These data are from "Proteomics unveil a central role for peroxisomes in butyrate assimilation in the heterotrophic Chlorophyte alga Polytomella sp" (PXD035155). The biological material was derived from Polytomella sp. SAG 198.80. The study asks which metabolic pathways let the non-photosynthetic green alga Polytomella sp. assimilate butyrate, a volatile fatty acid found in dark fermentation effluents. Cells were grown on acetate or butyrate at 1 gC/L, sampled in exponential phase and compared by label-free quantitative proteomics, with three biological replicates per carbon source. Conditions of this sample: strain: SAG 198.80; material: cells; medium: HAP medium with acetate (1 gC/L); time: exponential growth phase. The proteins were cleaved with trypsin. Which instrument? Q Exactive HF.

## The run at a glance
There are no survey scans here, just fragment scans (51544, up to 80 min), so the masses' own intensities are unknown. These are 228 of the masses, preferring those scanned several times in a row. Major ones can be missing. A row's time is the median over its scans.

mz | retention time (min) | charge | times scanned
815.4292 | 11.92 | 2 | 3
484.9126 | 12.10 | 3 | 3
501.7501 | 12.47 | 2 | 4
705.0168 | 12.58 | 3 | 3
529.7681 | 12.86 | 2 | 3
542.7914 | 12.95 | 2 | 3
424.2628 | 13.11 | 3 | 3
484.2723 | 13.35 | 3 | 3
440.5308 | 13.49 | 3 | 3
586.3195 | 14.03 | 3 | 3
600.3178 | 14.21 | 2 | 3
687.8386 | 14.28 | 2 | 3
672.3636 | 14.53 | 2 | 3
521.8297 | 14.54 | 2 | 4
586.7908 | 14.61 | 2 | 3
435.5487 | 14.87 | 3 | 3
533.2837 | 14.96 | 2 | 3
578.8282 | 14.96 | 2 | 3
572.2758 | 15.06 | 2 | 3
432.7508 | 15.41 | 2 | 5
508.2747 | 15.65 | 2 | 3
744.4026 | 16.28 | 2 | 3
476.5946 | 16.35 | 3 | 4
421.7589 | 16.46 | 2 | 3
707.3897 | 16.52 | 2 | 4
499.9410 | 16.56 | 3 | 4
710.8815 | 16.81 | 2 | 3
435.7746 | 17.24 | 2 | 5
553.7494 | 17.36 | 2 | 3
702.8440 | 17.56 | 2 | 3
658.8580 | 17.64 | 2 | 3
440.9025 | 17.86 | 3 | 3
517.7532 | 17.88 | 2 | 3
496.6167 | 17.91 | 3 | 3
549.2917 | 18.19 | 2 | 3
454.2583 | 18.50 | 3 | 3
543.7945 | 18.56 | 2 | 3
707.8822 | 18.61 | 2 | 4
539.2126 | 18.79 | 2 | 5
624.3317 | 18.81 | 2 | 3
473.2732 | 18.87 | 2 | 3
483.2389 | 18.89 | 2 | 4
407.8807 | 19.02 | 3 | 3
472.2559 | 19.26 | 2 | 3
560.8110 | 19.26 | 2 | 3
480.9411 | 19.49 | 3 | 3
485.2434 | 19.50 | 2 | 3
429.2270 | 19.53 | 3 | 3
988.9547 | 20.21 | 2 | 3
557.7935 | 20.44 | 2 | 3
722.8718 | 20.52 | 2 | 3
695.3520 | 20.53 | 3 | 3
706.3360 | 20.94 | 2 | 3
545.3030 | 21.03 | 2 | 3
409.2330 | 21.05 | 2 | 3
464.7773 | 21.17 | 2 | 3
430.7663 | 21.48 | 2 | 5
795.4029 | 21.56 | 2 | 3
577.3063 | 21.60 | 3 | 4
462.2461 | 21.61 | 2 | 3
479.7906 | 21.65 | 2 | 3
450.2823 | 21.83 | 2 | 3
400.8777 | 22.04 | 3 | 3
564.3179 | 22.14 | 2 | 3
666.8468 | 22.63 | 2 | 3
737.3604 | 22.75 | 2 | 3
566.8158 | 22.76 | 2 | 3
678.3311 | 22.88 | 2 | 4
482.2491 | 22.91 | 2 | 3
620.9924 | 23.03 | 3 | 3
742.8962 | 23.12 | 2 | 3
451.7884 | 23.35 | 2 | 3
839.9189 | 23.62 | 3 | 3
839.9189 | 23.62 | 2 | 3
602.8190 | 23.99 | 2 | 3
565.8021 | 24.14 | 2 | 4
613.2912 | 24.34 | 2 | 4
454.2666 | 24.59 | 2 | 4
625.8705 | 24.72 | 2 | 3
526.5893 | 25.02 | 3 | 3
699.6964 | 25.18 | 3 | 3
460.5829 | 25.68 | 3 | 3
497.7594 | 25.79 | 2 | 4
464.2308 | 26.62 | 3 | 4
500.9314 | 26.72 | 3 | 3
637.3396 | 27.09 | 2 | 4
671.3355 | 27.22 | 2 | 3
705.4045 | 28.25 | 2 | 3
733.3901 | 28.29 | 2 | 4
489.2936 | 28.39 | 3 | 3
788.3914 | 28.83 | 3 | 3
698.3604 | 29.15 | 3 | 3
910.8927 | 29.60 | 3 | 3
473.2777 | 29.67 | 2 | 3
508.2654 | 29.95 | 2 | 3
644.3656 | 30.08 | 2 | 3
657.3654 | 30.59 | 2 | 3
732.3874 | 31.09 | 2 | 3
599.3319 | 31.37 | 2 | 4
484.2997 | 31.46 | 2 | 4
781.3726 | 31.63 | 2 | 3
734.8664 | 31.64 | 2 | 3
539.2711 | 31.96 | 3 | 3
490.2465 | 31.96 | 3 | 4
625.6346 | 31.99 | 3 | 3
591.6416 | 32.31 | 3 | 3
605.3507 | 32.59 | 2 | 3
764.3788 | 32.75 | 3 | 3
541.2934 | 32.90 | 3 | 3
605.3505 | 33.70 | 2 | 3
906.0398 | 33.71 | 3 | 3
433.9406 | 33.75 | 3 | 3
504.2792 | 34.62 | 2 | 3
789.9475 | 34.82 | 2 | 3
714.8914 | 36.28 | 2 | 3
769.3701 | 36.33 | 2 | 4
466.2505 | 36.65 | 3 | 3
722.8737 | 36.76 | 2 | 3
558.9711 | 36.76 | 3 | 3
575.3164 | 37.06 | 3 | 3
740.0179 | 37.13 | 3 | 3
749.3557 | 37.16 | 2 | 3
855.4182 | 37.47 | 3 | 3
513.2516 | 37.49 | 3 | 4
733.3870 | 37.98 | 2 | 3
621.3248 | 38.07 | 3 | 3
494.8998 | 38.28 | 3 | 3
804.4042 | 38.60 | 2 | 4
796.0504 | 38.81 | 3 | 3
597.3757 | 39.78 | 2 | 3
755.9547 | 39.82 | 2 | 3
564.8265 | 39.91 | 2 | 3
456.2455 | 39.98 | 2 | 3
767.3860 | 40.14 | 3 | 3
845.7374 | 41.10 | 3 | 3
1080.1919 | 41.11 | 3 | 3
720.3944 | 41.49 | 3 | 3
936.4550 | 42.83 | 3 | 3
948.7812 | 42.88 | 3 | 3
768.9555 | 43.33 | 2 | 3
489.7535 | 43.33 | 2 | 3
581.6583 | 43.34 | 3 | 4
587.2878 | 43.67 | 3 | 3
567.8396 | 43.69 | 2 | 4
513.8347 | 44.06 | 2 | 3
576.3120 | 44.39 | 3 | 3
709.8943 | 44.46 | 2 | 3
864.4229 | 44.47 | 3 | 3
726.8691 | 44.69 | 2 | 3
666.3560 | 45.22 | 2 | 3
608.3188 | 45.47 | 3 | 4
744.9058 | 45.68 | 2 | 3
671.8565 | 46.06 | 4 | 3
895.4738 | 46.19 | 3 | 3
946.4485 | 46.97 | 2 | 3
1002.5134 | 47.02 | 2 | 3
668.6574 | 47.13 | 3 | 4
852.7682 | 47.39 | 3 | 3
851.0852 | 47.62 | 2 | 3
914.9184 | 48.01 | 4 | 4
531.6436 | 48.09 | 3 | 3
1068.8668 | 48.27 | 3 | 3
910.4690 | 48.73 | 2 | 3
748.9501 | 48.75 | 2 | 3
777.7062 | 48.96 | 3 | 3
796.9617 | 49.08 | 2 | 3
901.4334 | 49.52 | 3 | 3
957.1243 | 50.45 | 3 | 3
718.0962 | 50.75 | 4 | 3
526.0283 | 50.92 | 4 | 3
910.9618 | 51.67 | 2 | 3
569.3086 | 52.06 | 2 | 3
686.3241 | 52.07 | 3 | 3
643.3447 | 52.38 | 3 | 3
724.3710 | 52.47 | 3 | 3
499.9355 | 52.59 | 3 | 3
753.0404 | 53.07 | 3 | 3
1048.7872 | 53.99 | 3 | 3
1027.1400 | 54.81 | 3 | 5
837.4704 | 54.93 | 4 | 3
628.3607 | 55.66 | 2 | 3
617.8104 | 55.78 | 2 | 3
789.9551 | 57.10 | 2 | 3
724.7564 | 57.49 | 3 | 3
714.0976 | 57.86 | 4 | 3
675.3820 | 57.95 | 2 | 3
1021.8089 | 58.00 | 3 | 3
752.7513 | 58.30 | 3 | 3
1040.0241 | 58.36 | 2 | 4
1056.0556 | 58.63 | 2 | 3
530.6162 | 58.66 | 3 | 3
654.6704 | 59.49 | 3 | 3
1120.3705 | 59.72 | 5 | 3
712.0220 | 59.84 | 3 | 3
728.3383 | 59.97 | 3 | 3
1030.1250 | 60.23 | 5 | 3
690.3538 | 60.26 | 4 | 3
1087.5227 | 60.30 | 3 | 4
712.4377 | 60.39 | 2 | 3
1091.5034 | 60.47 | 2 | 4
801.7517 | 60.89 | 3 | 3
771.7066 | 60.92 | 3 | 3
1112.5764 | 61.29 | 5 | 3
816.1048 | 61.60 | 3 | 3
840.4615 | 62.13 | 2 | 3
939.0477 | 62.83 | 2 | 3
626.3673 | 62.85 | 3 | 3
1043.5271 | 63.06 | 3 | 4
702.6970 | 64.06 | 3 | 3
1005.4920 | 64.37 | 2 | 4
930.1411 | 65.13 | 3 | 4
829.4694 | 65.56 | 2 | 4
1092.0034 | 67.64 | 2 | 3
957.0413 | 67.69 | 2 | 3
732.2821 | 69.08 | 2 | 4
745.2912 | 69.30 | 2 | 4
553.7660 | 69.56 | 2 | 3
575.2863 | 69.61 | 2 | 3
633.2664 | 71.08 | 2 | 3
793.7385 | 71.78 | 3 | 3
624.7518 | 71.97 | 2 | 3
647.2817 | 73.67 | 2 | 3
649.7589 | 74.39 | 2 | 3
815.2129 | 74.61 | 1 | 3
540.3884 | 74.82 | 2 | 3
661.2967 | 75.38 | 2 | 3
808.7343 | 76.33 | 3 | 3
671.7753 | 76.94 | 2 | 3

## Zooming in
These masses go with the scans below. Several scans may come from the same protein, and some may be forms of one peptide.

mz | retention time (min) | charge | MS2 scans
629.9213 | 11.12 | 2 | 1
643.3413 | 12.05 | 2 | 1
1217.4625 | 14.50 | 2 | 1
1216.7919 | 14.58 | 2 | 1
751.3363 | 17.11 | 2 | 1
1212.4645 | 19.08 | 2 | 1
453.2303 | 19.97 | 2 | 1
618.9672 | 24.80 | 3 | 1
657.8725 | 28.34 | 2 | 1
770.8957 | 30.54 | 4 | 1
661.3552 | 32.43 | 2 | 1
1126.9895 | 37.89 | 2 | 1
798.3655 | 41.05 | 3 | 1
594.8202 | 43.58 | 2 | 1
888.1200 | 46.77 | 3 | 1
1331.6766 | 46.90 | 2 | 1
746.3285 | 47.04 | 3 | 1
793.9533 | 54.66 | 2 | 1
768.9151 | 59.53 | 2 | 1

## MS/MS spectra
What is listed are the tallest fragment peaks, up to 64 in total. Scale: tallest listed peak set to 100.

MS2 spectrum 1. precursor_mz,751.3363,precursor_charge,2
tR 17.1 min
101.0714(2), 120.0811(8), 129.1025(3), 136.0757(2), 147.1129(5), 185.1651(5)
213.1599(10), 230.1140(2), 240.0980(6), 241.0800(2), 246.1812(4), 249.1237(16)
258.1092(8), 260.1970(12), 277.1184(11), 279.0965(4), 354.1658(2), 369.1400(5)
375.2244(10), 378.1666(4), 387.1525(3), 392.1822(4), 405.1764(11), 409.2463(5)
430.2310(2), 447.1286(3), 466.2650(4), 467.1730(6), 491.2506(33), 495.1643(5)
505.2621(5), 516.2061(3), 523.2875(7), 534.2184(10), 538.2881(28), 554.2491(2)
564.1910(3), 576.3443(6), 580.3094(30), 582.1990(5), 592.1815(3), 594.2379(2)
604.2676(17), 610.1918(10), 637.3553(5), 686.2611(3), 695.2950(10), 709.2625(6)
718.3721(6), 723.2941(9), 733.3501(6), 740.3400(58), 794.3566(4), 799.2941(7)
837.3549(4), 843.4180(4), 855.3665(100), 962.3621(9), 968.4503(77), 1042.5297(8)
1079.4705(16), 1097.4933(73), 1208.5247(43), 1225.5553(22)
Annotated peaks:
147.1129  y1 +K
246.1812  y2 +V
409.2463  y3 +Y
466.2650  y4 +G
523.2875  y5 +G
580.3094  y6 +G
740.3400  y7 +C(cam)
855.3665  y8 +D
968.4503  y9 +I
1097.4933  y10 +E
1225.5553  y11 +Q
277.1184  b2 +FE
405.1764  b3 +Q
534.2184  b4 +E
129.1025  y1-H2O
837.3549  y8-H2O
1208.5247  y11-NH3
516.2061  b4-H2O
962.3621  b8-NH3
249.1237  a2
230.1140  internal EQ-CO
240.0980  internal EQ-H2O
258.1092  internal EQ
369.1400  internal EQE-H2O
387.1525  internal EQE
101.0714  immonium Q
120.0811  immonium F
136.0757  immonium Y
Matches:
  FEQEIDC(cam)GGGYVK (confident)
Protein: Calreticulin (PPAR00522_LOCUS11289, A0A7S0YGD2, Polytomella parva)

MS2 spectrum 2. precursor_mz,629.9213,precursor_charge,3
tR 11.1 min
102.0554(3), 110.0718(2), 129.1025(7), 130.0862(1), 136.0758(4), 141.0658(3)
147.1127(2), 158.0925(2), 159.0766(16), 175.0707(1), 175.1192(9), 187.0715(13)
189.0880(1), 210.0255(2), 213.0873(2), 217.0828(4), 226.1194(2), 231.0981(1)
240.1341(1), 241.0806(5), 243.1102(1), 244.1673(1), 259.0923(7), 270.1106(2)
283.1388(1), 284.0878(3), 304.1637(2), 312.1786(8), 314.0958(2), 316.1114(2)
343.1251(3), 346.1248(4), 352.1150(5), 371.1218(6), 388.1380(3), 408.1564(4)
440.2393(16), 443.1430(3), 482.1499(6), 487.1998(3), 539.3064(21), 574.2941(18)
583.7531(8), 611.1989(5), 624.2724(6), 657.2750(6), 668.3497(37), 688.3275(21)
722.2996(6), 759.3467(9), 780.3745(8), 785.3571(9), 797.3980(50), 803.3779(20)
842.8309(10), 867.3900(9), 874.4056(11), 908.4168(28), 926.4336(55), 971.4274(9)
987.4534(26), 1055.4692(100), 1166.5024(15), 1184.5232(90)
Annotated peaks:
175.1192  y1 +R
312.1786  y2 +H
440.2393  y3 +Q
539.3064  y4 +V
668.3497  y5 +E
797.3980  y6 +E
926.4336  y7 +E
1055.4692  y8 +E
1184.5232  y9 +E
187.0715  b2 +DA
316.1114  b3 +E
158.0925  y1-NH3
780.3745  y6-NH3
908.4168  y7-H2O
1166.5024  y9-H2O
583.7531  y9-H2O²⁺
842.8309  y14-NH3²⁺
159.0766  a2
189.0880  internal SE-CO
217.0828  internal SE
231.0981  internal EE-CO
241.0806  internal EE-H2O
259.0923  internal EE
346.1248  internal SEE
388.1380  internal EEE
102.0554  immonium E
110.0718  immonium H
Matches:
  DAEGDSEEEEEEVQHR (confident)
Protein: Uncharacterized protein (PPAR00522_LOCUS5782, A0A7S0UQT8, Polytomella parva)

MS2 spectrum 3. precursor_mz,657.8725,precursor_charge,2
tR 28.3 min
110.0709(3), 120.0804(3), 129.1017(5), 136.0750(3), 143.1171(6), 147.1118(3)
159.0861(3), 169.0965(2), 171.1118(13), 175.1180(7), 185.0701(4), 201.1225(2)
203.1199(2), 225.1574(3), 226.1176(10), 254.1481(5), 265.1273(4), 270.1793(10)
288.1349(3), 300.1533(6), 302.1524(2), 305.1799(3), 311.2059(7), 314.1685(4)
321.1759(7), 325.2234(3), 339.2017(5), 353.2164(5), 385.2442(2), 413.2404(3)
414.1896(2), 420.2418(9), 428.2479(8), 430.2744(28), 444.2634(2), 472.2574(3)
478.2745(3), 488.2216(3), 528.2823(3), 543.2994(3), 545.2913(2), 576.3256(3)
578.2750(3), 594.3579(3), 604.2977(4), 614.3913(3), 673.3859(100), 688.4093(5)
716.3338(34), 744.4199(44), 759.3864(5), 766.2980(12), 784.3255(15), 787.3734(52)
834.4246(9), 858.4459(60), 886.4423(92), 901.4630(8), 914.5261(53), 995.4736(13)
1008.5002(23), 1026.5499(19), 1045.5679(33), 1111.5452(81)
Annotated peaks:
147.1118  y1 +K
321.1759  y3 +SS
420.2418  y4 +V
576.3256  y6 +GV
673.3859  y7 +P
744.4199  y8 +A
914.5261  y10 +GL
1045.5679  y11 +M
171.1118  b2 +AV
270.1793  b3 +V
129.1017  y1-H2O
143.1171  a2
226.1176  internal APG
254.1481  internal PGV
288.1349  internal VMG
302.1524  internal MGL
339.2017  internal GLAP
353.2164  internal PGVV
Matches:
  AVVMGLAPGVVSSK (confident)
Protein: Sec16 Sec23-binding domain-containing protein (PPAR00522_LOCUS8490, A0A7S0UY62, Polytomella parva)

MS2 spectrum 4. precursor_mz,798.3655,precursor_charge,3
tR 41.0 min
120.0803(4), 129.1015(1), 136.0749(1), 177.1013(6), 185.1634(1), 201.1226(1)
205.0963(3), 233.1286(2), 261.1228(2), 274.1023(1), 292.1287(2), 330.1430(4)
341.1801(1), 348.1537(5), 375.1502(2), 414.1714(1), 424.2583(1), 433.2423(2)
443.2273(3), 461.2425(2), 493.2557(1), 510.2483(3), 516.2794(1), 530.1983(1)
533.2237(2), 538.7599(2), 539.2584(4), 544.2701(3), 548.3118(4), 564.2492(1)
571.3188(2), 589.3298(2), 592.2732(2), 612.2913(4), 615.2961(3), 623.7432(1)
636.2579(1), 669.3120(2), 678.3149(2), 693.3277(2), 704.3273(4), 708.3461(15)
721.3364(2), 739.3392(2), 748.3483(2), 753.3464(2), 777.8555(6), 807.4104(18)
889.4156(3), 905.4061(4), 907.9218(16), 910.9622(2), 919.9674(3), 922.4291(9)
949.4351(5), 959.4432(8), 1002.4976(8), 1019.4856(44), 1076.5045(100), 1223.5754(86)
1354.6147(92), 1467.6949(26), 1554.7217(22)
Annotated peaks:
548.3118  y5
708.3461  y6 +C(cam)
807.4104  y7 +V
922.4291  y8 +D
1019.4856  y9 +P
510.2483  y9²⁺
1076.5045  y10 +G
538.7599  y10²⁺
1223.5754  y11 +F
612.2913  y11²⁺
1354.6147  y12 +M
1467.6949  y13 +I
1554.7217  y14 +S
777.8555  y14²⁺
907.9218  y16²⁺ +PY
205.0963  b2 +GF
292.1287  b3 +S
905.4061  y8-NH3
949.4351  y17-H2O²⁺
177.1013  a2
201.1226  internal SI
233.1286  internal PY-CO
261.1228  internal PY
274.1023  internal SGE
330.1430  internal PYS-H2O
348.1537  internal PYS
375.1502  internal SGET
592.2732  internal PYSIM
739.3392  internal PYSIMF
120.0803  immonium F
136.0749  immonium Y
Matches:
  GFSGETPYSIMFGPDVC(cam)GSTKR (confident)
Protein: Calreticulin (PPAR00522_LOCUS11289, A0A7S0YGD2, Polytomella parva)

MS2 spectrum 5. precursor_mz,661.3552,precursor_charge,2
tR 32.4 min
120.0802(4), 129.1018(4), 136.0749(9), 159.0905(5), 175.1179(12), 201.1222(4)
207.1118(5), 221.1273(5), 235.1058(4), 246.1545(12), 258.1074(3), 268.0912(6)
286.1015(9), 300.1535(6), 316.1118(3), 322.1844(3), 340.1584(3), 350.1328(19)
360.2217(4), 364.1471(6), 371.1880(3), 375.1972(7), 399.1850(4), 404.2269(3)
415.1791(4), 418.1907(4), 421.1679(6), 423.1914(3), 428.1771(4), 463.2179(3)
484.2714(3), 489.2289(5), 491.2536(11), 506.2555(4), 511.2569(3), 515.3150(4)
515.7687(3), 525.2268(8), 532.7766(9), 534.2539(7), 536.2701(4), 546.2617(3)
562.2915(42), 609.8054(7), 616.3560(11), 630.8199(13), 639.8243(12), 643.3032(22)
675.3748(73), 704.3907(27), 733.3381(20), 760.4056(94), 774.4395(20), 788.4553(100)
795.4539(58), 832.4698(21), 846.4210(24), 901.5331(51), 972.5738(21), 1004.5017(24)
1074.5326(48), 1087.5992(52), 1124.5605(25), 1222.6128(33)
Annotated peaks:
175.1179  y1 +R
404.2269  y4 +TAG
491.2536  y5 +S
562.2915  y6 +A
675.3748  y7 +I
788.4553  y8 +L
901.5331  y9 +L
972.5738  y10 +A
1087.5992  y11 +D
235.1058  b2 +YA
350.1328  b3 +D
421.1679  b4 +A
534.2539  b5 +L
207.1118  a2
506.2555  a5
258.1074  internal ADA
300.1535  internal DAL
371.1880  internal ADAL
136.0749  immonium Y
Matches:
  YADALLIASTAGR (confident)
Protein: Sec16 Sec23-binding domain-containing protein (PPAR00522_LOCUS8490, A0A7S0UY62, Polytomella parva)
Likely co-fragmented peptide: TFDILSDQEVR, charge 2, m/z 661.83; its peaks: b3 364.1471, y6 733.3381, y7 846.4210, y9 1074.5326

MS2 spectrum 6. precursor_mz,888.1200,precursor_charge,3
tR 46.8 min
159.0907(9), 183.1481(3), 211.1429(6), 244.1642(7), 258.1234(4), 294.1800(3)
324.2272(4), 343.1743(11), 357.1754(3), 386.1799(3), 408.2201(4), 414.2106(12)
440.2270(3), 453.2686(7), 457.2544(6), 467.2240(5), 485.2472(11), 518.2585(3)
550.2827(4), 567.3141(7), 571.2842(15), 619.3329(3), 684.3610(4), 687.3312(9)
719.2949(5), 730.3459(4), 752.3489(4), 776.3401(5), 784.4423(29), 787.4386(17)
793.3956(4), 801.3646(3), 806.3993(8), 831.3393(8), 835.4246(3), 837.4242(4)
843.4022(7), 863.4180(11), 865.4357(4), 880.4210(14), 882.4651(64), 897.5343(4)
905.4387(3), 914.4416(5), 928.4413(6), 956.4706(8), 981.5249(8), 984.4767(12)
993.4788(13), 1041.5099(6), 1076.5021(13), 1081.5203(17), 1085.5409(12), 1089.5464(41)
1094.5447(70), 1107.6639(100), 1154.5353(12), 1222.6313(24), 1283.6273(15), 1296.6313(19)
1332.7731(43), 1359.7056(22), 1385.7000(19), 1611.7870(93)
Annotated peaks:
294.1800  y2 +FK
408.2201  y3 +N
571.2842  y4 +Y
684.3610  y5 +I
882.4651  y7 +PT
1094.5447  y9 +PD
1222.6313  y10 +K
1385.7000  y11 +Y
1611.7870  y13 +PE
806.3993  y13²⁺
863.4180  y14²⁺ +N
984.4767  y16²⁺ +IE
1089.5464  y18²⁺ +PL
343.1743  b3 +GVW
414.2106  b4 +A
485.2472  b5 +A
865.4357  y7-NH3
457.2544  a5
183.1481  internal PL-CO
211.1429  internal PL
258.1234  internal WA
324.2272  internal PLI
357.1754  internal IEN
453.2686  internal PLIE
518.2585  internal PEYK
687.3312  internal PDPTIY
159.0907  immonium W
Matches:
  GVWAAPLIENPEYKPDPTIYNFK (confident)
Protein: Calreticulin (PPAR00522_LOCUS11289, A0A7S0YGD2, Polytomella parva)

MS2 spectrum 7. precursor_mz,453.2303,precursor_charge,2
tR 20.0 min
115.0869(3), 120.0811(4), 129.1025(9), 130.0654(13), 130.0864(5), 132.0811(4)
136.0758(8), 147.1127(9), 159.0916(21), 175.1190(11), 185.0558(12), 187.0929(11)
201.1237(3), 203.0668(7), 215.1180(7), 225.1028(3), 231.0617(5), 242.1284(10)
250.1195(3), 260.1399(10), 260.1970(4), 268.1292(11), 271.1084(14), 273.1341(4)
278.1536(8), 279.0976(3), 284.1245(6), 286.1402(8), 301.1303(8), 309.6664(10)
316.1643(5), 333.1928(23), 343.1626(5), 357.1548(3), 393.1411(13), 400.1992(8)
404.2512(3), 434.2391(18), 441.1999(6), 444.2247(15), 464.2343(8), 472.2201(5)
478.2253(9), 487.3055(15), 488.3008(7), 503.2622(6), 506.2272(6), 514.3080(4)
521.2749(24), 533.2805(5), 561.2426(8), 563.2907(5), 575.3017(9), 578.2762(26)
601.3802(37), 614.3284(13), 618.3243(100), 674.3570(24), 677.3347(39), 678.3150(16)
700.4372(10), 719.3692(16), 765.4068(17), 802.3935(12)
Annotated peaks:
147.1127  y1 +K
333.1928  y2 +W
434.2391  y3 +T
521.2749  y4 +S
618.3243  y5 +P
309.6664  y5²⁺
719.3692  y6 +T
472.2201  b4
129.1025  y1-H2O
130.0864  y1-NH3
316.1643  y2-NH3
503.2622  y4-H2O
260.1399  a2
444.2247  precursor-H2O²⁺
268.1292  internal TPS-H2O
286.1402  internal TPS
159.0916  immonium W
Matches:
  WTPSTWK (probable)
Protein: Calreticulin (PPAR00522_LOCUS11289, A0A7S0YGD2, Polytomella parva)

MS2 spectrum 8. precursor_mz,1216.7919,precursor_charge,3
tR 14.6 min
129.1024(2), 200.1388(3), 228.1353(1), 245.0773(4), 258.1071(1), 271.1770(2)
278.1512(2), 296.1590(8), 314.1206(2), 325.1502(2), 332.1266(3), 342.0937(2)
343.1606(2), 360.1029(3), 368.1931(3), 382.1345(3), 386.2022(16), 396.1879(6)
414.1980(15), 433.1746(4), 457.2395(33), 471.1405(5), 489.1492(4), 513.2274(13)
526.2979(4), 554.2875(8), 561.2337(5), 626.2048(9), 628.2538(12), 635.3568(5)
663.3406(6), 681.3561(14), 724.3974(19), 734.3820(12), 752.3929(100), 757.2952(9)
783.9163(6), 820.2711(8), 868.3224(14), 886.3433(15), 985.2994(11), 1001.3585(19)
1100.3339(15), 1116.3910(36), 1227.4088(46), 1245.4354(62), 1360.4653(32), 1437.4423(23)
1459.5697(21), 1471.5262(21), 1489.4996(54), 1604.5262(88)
Annotated peaks:
513.2274  y4
628.2538  y5 +D
757.2952  y6 +E
886.3433  y7 +E
1001.3585  y8 +D
1116.3910  y9 +D
1245.4354  y10 +E
1360.4653  y11 +D
1489.4996  y12 +E
1604.5262  y13 +D
200.1388  b2 +AK
271.1770  b3 +A
386.2022  b4 +D
457.2395  b5 +A
554.2875  b6 +P
752.3929  b8 +PT
868.3224  y7-H2O
1227.4088  y10-H2O
368.1931  b4-H2O
734.3820  b8-H2O
526.2979  a6
724.3974  a8
245.0773  internal DE
258.1071  internal ADA
278.1512  internal PPT-H2O
296.1590  internal PPT
332.1266  internal PSM(ox)
342.0937  internal DDE-H2O
360.1029  internal DDE
382.1345  internal EDH
433.1746  internal TPSM(ox)
561.2337  internal PSM(ox)TQ
Matches:
  AKADAPPTPSM(ox)TQDDEEDEDEDEDDEEDHDEL (confident)
Protein: Calreticulin (PPAR00522_LOCUS11289, A0A7S0YGD2, Polytomella parva)

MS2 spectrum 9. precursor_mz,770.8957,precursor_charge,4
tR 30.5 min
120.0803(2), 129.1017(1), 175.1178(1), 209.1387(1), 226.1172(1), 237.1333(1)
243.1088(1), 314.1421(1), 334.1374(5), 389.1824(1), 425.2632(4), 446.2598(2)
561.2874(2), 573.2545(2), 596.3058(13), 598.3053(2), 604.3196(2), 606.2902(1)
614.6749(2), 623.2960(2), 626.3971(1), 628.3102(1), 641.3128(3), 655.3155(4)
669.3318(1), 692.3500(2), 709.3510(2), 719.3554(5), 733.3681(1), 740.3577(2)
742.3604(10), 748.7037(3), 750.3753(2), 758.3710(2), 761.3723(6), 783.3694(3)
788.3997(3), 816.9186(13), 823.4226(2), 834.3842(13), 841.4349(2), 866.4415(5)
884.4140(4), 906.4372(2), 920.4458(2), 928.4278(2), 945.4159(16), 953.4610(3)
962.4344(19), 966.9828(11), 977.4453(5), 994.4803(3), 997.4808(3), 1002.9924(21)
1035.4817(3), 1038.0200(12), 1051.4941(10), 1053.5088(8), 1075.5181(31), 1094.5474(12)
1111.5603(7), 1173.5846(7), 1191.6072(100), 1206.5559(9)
Annotated peaks:
175.1178  y1 +R
425.2632  y3 +HL
783.3694  y7
884.4140  y8 +T
997.4808  y9 +L
1094.5474  y10 +P
1191.6072  y11 +P
596.3058  y11²⁺
816.9186  y16²⁺
866.4415  y17²⁺ +V
966.9828  y19²⁺ +NS
1038.0200  y21²⁺ +AA
692.3500  y21³⁺
1111.5603  y22²⁺ +F
788.3997  b9
1173.5846  y11-H2O
598.3053  b7-H2O
841.4349  b10-H2O
243.1088  internal GGQ
314.1421  internal GGQA
120.0803  immonium F
Matches:
  LSTAATAATAFAANSVGGQAKPPLTGEGDHLR (probable)
Protein: serine C-palmitoyltransferase (PPAR00522_LOCUS22142, A0A7S0VX77, Polytomella parva)
Likely co-fragmented peptide: GEFMLQDSADAIDK, charge 2, m/z 770.35; its peaks: b3 334.1374, y4 446.2598, y7 719.3554, y9 962.4344, y10 1075.5181, y11 1206.5559

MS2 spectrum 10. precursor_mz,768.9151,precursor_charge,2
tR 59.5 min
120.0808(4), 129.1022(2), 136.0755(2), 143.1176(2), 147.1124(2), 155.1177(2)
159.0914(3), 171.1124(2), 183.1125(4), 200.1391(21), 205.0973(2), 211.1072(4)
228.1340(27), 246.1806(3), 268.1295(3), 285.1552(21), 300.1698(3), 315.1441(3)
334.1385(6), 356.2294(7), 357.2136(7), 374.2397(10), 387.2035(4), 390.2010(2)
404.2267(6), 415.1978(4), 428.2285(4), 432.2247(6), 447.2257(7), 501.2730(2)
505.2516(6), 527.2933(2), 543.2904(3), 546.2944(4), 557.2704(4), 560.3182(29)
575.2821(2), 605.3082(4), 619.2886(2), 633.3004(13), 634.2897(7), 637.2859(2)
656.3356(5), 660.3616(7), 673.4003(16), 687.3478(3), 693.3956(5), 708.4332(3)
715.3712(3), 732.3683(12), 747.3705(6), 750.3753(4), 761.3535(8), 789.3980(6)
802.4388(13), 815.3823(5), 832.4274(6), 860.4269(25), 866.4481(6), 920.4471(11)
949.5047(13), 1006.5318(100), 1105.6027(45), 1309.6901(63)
Annotated peaks:
147.1124  y1 +K
246.1806  y2 +V
374.2397  y3 +Q
560.3182  y4 +W
673.4003  y5 +L
802.4388  y6 +E
949.5047  y7 +F
1006.5318  y8 +G
1105.6027  y9 +V
1309.6901  y11 +GF
228.1340  b2 +NL
285.1552  b3 +G
432.2247  b4 +F
129.1022  y1-H2O
356.2294  y3-H2O
357.2136  y3-NH3
543.2904  y4-NH3
211.1072  b2-NH3
268.1295  b3-NH3
415.1978  b4-NH3
200.1391  a2
404.2267  a4
143.1176  internal LG-CO
171.1124  internal LG
205.0973  internal GF
300.1698  internal LW
315.1441  internal WQ
334.1385  internal GFE
390.2010  internal FEL
428.2285  internal LWQ
447.2257  internal GFEL
527.2933  internal LWQV
557.2704  internal ELWQ
120.0808  immonium F
159.0914  immonium W
Matches:
  NLGFVGFELWQVK (confident)
Protein: Calreticulin (PPAR00522_LOCUS11289, A0A7S0YGD2, Polytomella parva)

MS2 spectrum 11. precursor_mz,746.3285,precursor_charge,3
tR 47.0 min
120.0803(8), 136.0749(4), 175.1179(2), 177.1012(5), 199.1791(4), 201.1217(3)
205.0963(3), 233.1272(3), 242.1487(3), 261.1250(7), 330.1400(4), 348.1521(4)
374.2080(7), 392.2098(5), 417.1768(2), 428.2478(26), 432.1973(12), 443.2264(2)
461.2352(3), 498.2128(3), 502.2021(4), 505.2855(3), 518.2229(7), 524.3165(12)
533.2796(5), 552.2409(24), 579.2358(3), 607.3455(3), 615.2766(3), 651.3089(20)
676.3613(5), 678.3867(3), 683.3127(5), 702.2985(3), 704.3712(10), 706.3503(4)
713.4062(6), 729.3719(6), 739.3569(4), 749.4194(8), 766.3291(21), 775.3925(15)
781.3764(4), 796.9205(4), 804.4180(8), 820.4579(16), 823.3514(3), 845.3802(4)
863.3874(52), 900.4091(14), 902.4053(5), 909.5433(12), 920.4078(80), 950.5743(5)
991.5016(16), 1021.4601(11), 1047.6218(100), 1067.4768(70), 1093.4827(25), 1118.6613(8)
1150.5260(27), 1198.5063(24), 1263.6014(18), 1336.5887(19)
Compared with scan 4, the neutral mass is about 156.11 Da lighter. Recurring here: scan 4's b2. Shifted by that mass: scan 4's y5 to 392.2098 (y4 here), y6 to 552.2409 (y5 here), y7 to 651.3089 (y6 here), y8 to 766.3291 (y7 here), y9 to 863.3874 (y8 here).
Annotated peaks:
392.2098  y4
552.2409  y5 +C(cam)
651.3089  y6 +V
766.3291  y7 +D
863.3874  y8 +P
432.1973  y8²⁺
920.4078  y9 +G
1067.4768  y10 +F
1198.5063  y11 +M
205.0963  b2 +GF
579.2358  b6
845.3802  y8-H2O
902.4053  y9-H2O
1021.4601  b10-H2O
177.1012  a2
201.1217  internal SI
330.1400  internal PYS-H2O
348.1521  internal PYS
417.1768  internal FGPD
461.2352  internal PYSI
120.0803  immonium F
136.0749  immonium Y
Matches:
  GFSGETPYSIMFGPDVC(cam)GSTK (confident)
Protein: Calreticulin (PPAR00522_LOCUS11289, A0A7S0YGD2, Polytomella parva)

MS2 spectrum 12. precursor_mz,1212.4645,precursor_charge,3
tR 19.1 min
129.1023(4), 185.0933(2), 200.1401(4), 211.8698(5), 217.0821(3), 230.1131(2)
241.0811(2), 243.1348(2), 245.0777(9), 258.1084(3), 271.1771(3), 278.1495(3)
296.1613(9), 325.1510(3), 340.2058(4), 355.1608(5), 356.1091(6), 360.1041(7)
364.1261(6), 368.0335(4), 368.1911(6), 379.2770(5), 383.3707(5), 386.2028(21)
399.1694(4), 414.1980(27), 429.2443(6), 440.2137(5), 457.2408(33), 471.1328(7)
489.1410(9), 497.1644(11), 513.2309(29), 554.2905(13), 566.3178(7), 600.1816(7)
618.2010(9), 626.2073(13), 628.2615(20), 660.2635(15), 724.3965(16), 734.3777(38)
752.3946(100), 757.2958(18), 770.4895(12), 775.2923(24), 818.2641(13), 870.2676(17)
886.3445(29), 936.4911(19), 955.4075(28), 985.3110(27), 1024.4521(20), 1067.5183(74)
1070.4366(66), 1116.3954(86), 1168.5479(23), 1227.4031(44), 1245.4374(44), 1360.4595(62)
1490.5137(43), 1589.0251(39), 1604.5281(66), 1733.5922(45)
Annotated peaks:
513.2309  y4
628.2615  y5 +D
757.2958  y6 +E
886.3445  y7 +E
1116.3954  y9 +DD
1245.4374  y10 +E
1360.4595  y11 +D
1604.5281  y13 +DE
1733.5922  y14 +E
200.1401  b2 +AK
271.1771  b3 +A
386.2028  b4 +D
457.2408  b5 +A
554.2905  b6 +P
752.3946  b8 +PT
936.4911  b10 +PS
1067.5183  b11 +M
1168.5479  b12 +T
243.1348  y2-H2O
368.1911  b4-H2O
185.0933  b4-NH3²⁺
440.2137  b5-NH3
734.3777  b8-H2O
429.2443  a5
724.3965  a8
217.0821  internal DE-CO
230.1131  internal TQ
245.0777  internal DE
258.1084  internal ADA
278.1495  internal PPT-H2O
296.1613  internal PPT
355.1608  internal ADAP
360.1041  internal DDE
497.1644  internal EDHD
660.2635  internal PSMTQD
Matches:
  AKADAPPTPSMTQDDEEDEDEDEDDEEDHDEL picked at isotope +3 (probable)
Protein: Calreticulin (PPAR00522_LOCUS11289, A0A7S0YGD2, Polytomella parva)

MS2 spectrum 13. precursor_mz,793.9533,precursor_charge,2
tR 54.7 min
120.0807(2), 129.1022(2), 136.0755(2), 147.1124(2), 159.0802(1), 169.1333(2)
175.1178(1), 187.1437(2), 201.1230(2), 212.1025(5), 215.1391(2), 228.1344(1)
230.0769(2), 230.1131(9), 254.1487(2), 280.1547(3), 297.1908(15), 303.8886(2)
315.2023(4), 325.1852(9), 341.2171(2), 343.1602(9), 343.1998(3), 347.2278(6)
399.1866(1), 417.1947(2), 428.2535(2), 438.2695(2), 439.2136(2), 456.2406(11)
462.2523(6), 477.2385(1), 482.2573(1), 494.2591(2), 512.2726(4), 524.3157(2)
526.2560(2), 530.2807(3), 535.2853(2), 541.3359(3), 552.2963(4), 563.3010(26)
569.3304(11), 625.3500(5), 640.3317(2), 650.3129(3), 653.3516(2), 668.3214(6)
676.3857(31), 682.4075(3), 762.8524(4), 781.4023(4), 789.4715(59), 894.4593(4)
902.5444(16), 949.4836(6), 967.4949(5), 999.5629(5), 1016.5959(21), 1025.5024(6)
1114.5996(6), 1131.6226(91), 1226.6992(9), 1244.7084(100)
Annotated peaks:
147.1124  y1 +K
347.2278  y3 +SI
462.2523  y4 +D
563.3010  y5 +T
676.3857  y6 +L
789.4715  y7 +L
1016.5959  y9 +NI
1131.6226  y10 +D
1244.7084  y11 +L
230.1131  b3 +AGT
343.1998  b4 +I
129.1022  y1-H2O
999.5629  y9-NH3
1114.5996  y10-NH3
1226.6992  y11-H2O
212.1025  b3-H2O
325.1852  b4-H2O
438.2695  b5-H2O
668.3214  b7-NH3
781.4023  b8-NH3
315.2023  a4
187.1437  internal TI-CO
201.1230  internal SI
215.1391  internal TI
228.1344  internal NI
230.0769  internal DN
341.2171  internal NIL
343.1602  internal LDN
417.1947  internal LTDS
456.2406  internal ILDN
Matches:
  AGTILDNILLTDSIK (confident)
Protein: Calreticulin (PPAR00522_LOCUS11289, A0A7S0YGD2, Polytomella parva)

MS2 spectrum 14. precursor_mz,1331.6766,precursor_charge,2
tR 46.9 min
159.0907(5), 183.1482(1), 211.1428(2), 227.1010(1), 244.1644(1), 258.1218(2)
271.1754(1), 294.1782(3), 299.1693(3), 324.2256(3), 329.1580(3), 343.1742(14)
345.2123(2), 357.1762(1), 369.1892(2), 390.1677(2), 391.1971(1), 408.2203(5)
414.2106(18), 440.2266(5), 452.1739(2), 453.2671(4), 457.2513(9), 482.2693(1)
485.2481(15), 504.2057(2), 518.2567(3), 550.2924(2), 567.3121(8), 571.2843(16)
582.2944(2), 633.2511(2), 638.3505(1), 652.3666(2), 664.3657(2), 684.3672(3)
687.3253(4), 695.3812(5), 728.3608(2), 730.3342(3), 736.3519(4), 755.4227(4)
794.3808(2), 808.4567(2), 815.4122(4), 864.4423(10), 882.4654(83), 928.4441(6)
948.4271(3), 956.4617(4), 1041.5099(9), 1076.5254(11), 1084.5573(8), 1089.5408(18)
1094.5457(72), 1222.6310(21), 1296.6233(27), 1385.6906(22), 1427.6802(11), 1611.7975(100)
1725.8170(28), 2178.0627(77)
Same neutral mass as scan 6, in a different charge state and at about the same time. Recurring here: scan 6's y4, y5, y7, y9, y10, y11, y13 and y18²⁺.
Annotated peaks:
294.1782  y2 +FK
408.2203  y3 +N
571.2843  y4 +Y
684.3672  y5 +I
882.4654  y7 +PT
1094.5457  y9 +PD
1222.6310  y10 +K
1385.6906  y11 +Y
1611.7975  y13 +PE
1725.8170  y14 +N
2178.0627  y18
1089.5408  y18²⁺
343.1742  b3 +GVW
414.2106  b4 +A
485.2481  b5 +A
582.2944  b6 +P
695.3812  b7 +L
808.4567  b8 +I
391.1971  y3-NH3
864.4423  y7-H2O
1076.5254  y9-H2O
457.2513  a5
183.1482  internal PL-CO
211.1428  internal PL
227.1010  internal PE
258.1218  internal WA
324.2256  internal PLI
329.1580  internal WAA
357.1762  internal IEN
453.2671  internal PLIE
504.2057  internal NPEY
518.2567  internal PEYK
567.3121  internal PLIEN
687.3253  internal PDPTIY
730.3342  internal PEYKPD
159.0907  immonium W
Matches:
  GVWAAPLIENPEYKPDPTIYNFK (confident)
Protein: Calreticulin (PPAR00522_LOCUS11289, A0A7S0YGD2, Polytomella parva)

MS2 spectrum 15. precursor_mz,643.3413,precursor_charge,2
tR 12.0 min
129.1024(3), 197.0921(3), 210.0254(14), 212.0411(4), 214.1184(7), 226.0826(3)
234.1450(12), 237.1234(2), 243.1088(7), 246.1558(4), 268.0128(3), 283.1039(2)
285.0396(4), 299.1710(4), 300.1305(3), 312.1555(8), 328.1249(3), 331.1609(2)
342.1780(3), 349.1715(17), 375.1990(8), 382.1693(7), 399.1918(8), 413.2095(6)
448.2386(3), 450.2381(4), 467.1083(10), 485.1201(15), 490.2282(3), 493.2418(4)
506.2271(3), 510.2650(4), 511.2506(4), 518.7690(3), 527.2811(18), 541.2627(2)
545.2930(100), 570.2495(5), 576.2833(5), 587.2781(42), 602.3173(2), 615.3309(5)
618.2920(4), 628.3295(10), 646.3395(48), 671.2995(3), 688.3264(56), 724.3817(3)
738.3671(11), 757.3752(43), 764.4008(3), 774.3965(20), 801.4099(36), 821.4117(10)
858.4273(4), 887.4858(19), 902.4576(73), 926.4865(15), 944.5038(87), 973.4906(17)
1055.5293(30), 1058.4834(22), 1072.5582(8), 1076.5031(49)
Annotated peaks:
234.1450  y2 +SK
349.1715  y3 +D
448.2386  y4 +V
545.2930  y5 +P
646.3395  y6 +T
774.3965  y7 +Q
887.4858  y8 +L
944.5038  y9 +G
1072.5582  y10 +Q
214.1184  b2 +VN
342.1780  b3 +Q
129.1024  y1-H2O
331.1609  y3-H2O
527.2811  y5-H2O
628.3295  y6-H2O
757.3752  y7-NH3
926.4865  y9-H2O
1055.5293  y10-NH3
197.0921  b2-NH3
382.1693  b4-NH3
821.4117  b8-NH3
243.1088  internal NQ
299.1710  internal QGL
300.1305  internal NQG
312.1555  internal PVD
Matches:
  VNQGLQTPVDSK (confident)
Protein: Calreticulin (PPAR00522_LOCUS11289, A0A7S0YGD2, Polytomella parva)

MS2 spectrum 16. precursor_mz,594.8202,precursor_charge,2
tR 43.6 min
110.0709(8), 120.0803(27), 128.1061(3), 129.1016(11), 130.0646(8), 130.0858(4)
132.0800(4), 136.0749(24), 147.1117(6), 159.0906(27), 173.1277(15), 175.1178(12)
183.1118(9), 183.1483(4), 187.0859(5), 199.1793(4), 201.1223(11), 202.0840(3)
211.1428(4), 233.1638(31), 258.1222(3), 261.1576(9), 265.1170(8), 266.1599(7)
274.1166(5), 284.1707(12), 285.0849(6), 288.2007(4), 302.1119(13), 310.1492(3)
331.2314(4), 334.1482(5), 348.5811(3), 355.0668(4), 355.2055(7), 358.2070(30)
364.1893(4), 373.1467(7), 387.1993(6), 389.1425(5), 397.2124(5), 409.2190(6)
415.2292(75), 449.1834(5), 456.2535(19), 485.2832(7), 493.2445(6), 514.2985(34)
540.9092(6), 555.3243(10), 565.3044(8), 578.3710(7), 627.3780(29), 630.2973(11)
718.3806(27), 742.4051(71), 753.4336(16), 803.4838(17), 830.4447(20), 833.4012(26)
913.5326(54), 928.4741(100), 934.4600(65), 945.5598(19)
Annotated peaks:
147.1117  y1 +K
358.2070  y4 +PGG
415.2292  y5 +G
514.2985  y6 +V
627.3780  y7 +I
742.4051  y8 +D
928.4741  y9 +W
261.1576  b2 +IF
129.1016  y1-H2O
130.0858  y1-NH3
233.1638  a2
274.1166  internal WD-CO
302.1119  internal WD
120.0803  immonium F
159.0906  immonium W
Matches:
  IFWDIVGPGGK (confident)
Protein: serine C-palmitoyltransferase (PPAR00522_LOCUS22142, A0A7S0VX77, Polytomella parva)

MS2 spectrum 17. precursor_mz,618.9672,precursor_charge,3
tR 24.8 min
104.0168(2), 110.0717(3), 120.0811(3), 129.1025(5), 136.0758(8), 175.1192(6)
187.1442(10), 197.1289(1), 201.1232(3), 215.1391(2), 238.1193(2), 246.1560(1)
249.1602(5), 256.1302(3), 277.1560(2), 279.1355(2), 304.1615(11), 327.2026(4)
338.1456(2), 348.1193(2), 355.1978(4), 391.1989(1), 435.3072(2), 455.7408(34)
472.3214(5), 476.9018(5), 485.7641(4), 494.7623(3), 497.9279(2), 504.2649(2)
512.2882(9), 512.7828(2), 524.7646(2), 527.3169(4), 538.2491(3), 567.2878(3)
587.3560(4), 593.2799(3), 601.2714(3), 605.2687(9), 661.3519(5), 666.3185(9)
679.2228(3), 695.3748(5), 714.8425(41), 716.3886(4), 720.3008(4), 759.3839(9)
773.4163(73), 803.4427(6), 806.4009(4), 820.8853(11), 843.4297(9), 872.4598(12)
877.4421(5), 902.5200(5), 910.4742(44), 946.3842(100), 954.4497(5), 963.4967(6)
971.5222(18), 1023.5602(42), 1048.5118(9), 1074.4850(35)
Annotated peaks:
175.1192  y1 +R
304.1615  y2 +E
605.2687  y4 +WD
720.3008  y5 +D
946.3842  y7 +PE
1074.4850  y8 +K
666.3185  y11²⁺ +SAV
714.8425  y12²⁺ +P
820.8853  y14²⁺ +PD
215.1391  b2 +TI
197.1289  b2-H2O
187.1442  a2
238.1193  internal PSA-H2O
256.1302  internal PSA
355.1978  internal KPE
Matches:
  TIPDPSAVKPEDWDER (confident)
Protein: Calreticulin (PPAR00522_LOCUS11289, A0A7S0YGD2, Polytomella parva)
Likely co-fragmented peptide: LVLHGEDLLAR, charge 2, m/z 618.36; its peaks: y2 246.1560, y4 472.3214, y5 587.3560, y7 773.4163, y8 910.4742, y9 1023.5602

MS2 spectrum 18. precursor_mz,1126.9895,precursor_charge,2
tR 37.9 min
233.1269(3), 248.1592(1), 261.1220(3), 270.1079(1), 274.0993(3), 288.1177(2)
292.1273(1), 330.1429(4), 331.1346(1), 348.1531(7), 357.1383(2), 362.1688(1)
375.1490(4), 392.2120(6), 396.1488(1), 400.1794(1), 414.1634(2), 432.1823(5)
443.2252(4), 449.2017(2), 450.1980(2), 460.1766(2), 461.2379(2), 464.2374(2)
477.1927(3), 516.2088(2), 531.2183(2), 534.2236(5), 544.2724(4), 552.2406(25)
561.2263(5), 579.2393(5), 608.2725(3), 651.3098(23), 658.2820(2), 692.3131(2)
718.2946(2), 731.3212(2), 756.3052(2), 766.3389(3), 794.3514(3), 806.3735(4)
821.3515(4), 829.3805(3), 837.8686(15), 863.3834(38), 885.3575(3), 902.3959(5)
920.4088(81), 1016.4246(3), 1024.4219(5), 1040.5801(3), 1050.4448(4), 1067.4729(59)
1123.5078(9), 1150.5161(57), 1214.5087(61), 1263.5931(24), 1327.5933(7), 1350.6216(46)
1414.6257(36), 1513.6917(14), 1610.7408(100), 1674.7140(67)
Compared with scan 11, the neutral mass is about 16.00 Da heavier. The peaks in common include scan 11's b6, y4, y5, y6, y7, y8, y9 and y10. Moved by the same mass: scan 11's y11 to 1214.5087.
Annotated peaks:
248.1592  y2 +TK
392.2120  y4 +GS
552.2406  y5 +C(cam)
651.3098  y6 +V
766.3389  y7 +D
863.3834  y8 +P
920.4088  y9 +G
1067.4729  y10 +F
1214.5087  y11 +M(ox)
1327.5933  y12 +I
1414.6257  y13 +S
837.8686  y15²⁺ +PY
292.1273  b3 +GFS
579.2393  b6 +GET
902.3959  y9-H2O
1050.4448  y10-NH3
1150.5161  y11-CH4SO
1263.5931  y12-CH4SO
1350.6216  y13-CH4SO
1513.6917  y14-CH4SO
1610.7408  y15-CH4SO
1016.4246  y19-NH3²⁺
331.1346  b4-H2O
460.1766  b5-H2O
561.2263  b6-H2O
658.2820  b7-H2O
233.1269  internal PY-CO
261.1220  internal PY
270.1079  internal GPD
274.0993  internal SGE
288.1177  internal GET
330.1429  internal PYS-H2O
348.1531  internal PYS
362.1688  internal TPY
375.1490  internal SGET
449.2017  internal TPYS
461.2379  internal PYSI
608.2725  internal PYSIM(ox)
Matches:
  GFSGETPYSIM(ox)FGPDVC(cam)GSTK (confident)
Protein: Calreticulin (PPAR00522_LOCUS11289, A0A7S0YGD2, Polytomella parva)

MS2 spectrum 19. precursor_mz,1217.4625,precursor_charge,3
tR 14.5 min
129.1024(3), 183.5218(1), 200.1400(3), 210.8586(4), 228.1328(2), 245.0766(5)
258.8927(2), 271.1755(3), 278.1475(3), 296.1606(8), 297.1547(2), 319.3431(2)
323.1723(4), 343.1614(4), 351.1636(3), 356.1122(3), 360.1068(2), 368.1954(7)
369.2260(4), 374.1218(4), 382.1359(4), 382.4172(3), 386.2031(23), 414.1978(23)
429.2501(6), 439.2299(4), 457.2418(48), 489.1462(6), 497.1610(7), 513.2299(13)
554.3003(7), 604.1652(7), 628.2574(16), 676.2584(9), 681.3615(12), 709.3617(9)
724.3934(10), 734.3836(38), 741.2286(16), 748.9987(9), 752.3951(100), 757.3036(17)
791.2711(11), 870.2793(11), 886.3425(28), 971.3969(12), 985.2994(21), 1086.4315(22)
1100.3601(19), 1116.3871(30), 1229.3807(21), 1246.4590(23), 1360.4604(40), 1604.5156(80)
Annotated peaks:
513.2299  y4
628.2574  y5 +D
757.3036  y6 +E
886.3425  y7 +E
1116.3871  y9 +DD
1360.4604  y11 +DE
1604.5156  y13 +DE
200.1400  b2 +AK
271.1755  b3 +A
386.2031  b4 +D
457.2418  b5 +A
554.3003  b6 +P
752.3951  b8 +PT
368.1954  b4-H2O
439.2299  b5-H2O
734.3836  b8-H2O
245.0766  internal DE
278.1475  internal PPT-H2O
296.1606  internal PPT
360.1068  internal DDE
374.1218  internal DEE
382.1359  internal EDH
489.1462  internal DDEE
497.1610  internal EDHD
676.2584  internal PSM(ox)TQD
Matches:
  AKADAPPTPSM(ox)TQDDEEDEDEDEDDEEDHDEL picked at isotope +2 (probable)
Protein: Calreticulin (PPAR00522_LOCUS11289, A0A7S0YGD2, Polytomella parva)

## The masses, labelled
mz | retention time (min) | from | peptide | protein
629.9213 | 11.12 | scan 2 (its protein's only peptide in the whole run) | DAEGDSEEEEEEVQHR | Uncharacterized protein (A0A7S0UQT8) (rests on one peptide)
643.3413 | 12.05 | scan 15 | VNQGLQTPVDSK | Calreticulin (A0A7S0YGD2)
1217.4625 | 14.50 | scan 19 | AKADAPPTPSM(ox)TQDDEEDEDEDEDDEEDHDEL picked at isotope +2 | Calreticulin (A0A7S0YGD2)
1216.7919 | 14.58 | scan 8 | AKADAPPTPSM(ox)TQDDEEDEDEDEDDEEDHDEL | Calreticulin (A0A7S0YGD2)
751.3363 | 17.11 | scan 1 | FEQEIDC(cam)GGGYVK | Calreticulin (A0A7S0YGD2)
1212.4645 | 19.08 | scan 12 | AKADAPPTPSMTQDDEEDEDEDEDDEEDHDEL picked at isotope +3 | Calreticulin (A0A7S0YGD2)
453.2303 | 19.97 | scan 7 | WTPSTWK | Calreticulin (A0A7S0YGD2)
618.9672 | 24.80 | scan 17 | TIPDPSAVKPEDWDER | Calreticulin (A0A7S0YGD2)
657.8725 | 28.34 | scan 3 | AVVMGLAPGVVSSK | Sec16 Sec23-binding domain-containing protein (A0A7S0UY62)
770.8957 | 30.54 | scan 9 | LSTAATAATAFAANSVGGQAKPPLTGEGDHLR | serine C-palmitoyltransferase (A0A7S0VX77)
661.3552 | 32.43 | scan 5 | YADALLIASTAGR | Sec16 Sec23-binding domain-containing protein (A0A7S0UY62)
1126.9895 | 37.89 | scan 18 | GFSGETPYSIM(ox)FGPDVC(cam)GSTK | Calreticulin (A0A7S0YGD2)
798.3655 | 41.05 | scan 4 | GFSGETPYSIMFGPDVC(cam)GSTKR | Calreticulin (A0A7S0YGD2)
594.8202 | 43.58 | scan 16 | IFWDIVGPGGK | serine C-palmitoyltransferase (A0A7S0VX77)
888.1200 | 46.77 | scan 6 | GVWAAPLIENPEYKPDPTIYNFK | Calreticulin (A0A7S0YGD2)
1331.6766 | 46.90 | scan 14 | GVWAAPLIENPEYKPDPTIYNFK | Calreticulin (A0A7S0YGD2)
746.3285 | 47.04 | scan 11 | GFSGETPYSIMFGPDVC(cam)GSTK | Calreticulin (A0A7S0YGD2)
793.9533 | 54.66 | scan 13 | AGTILDNILLTDSIK | Calreticulin (A0A7S0YGD2)
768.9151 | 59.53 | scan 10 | NLGFVGFELWQVK | Calreticulin (A0A7S0YGD2)

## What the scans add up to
- Scans 1, 4, 6, 7, 8, 10, 11, 12, 13, 14, 15, 17, 18 and 19: 10 peptides of Calreticulin (PPAR00522_LOCUS11289, A0A7S0YGD2, Polytomella parva). These scans cover residues 31-37, 59-70, 97-109, 121-142, 206-221, 287-337 and 369-400 of its 400 residues.
- Scans 3 and 5: 2 peptides of Sec16 Sec23-binding domain-containing protein (PPAR00522_LOCUS8490, A0A7S0UY62, Polytomella parva). These scans cover residues 100-112 and 259-272 of its 313 residues.
- Scans 9 and 16: 2 peptides of serine C-palmitoyltransferase (PPAR00522_LOCUS22142, A0A7S0VX77, Polytomella parva). These scans cover residues 39-49 and 391-422 of its 628 residues.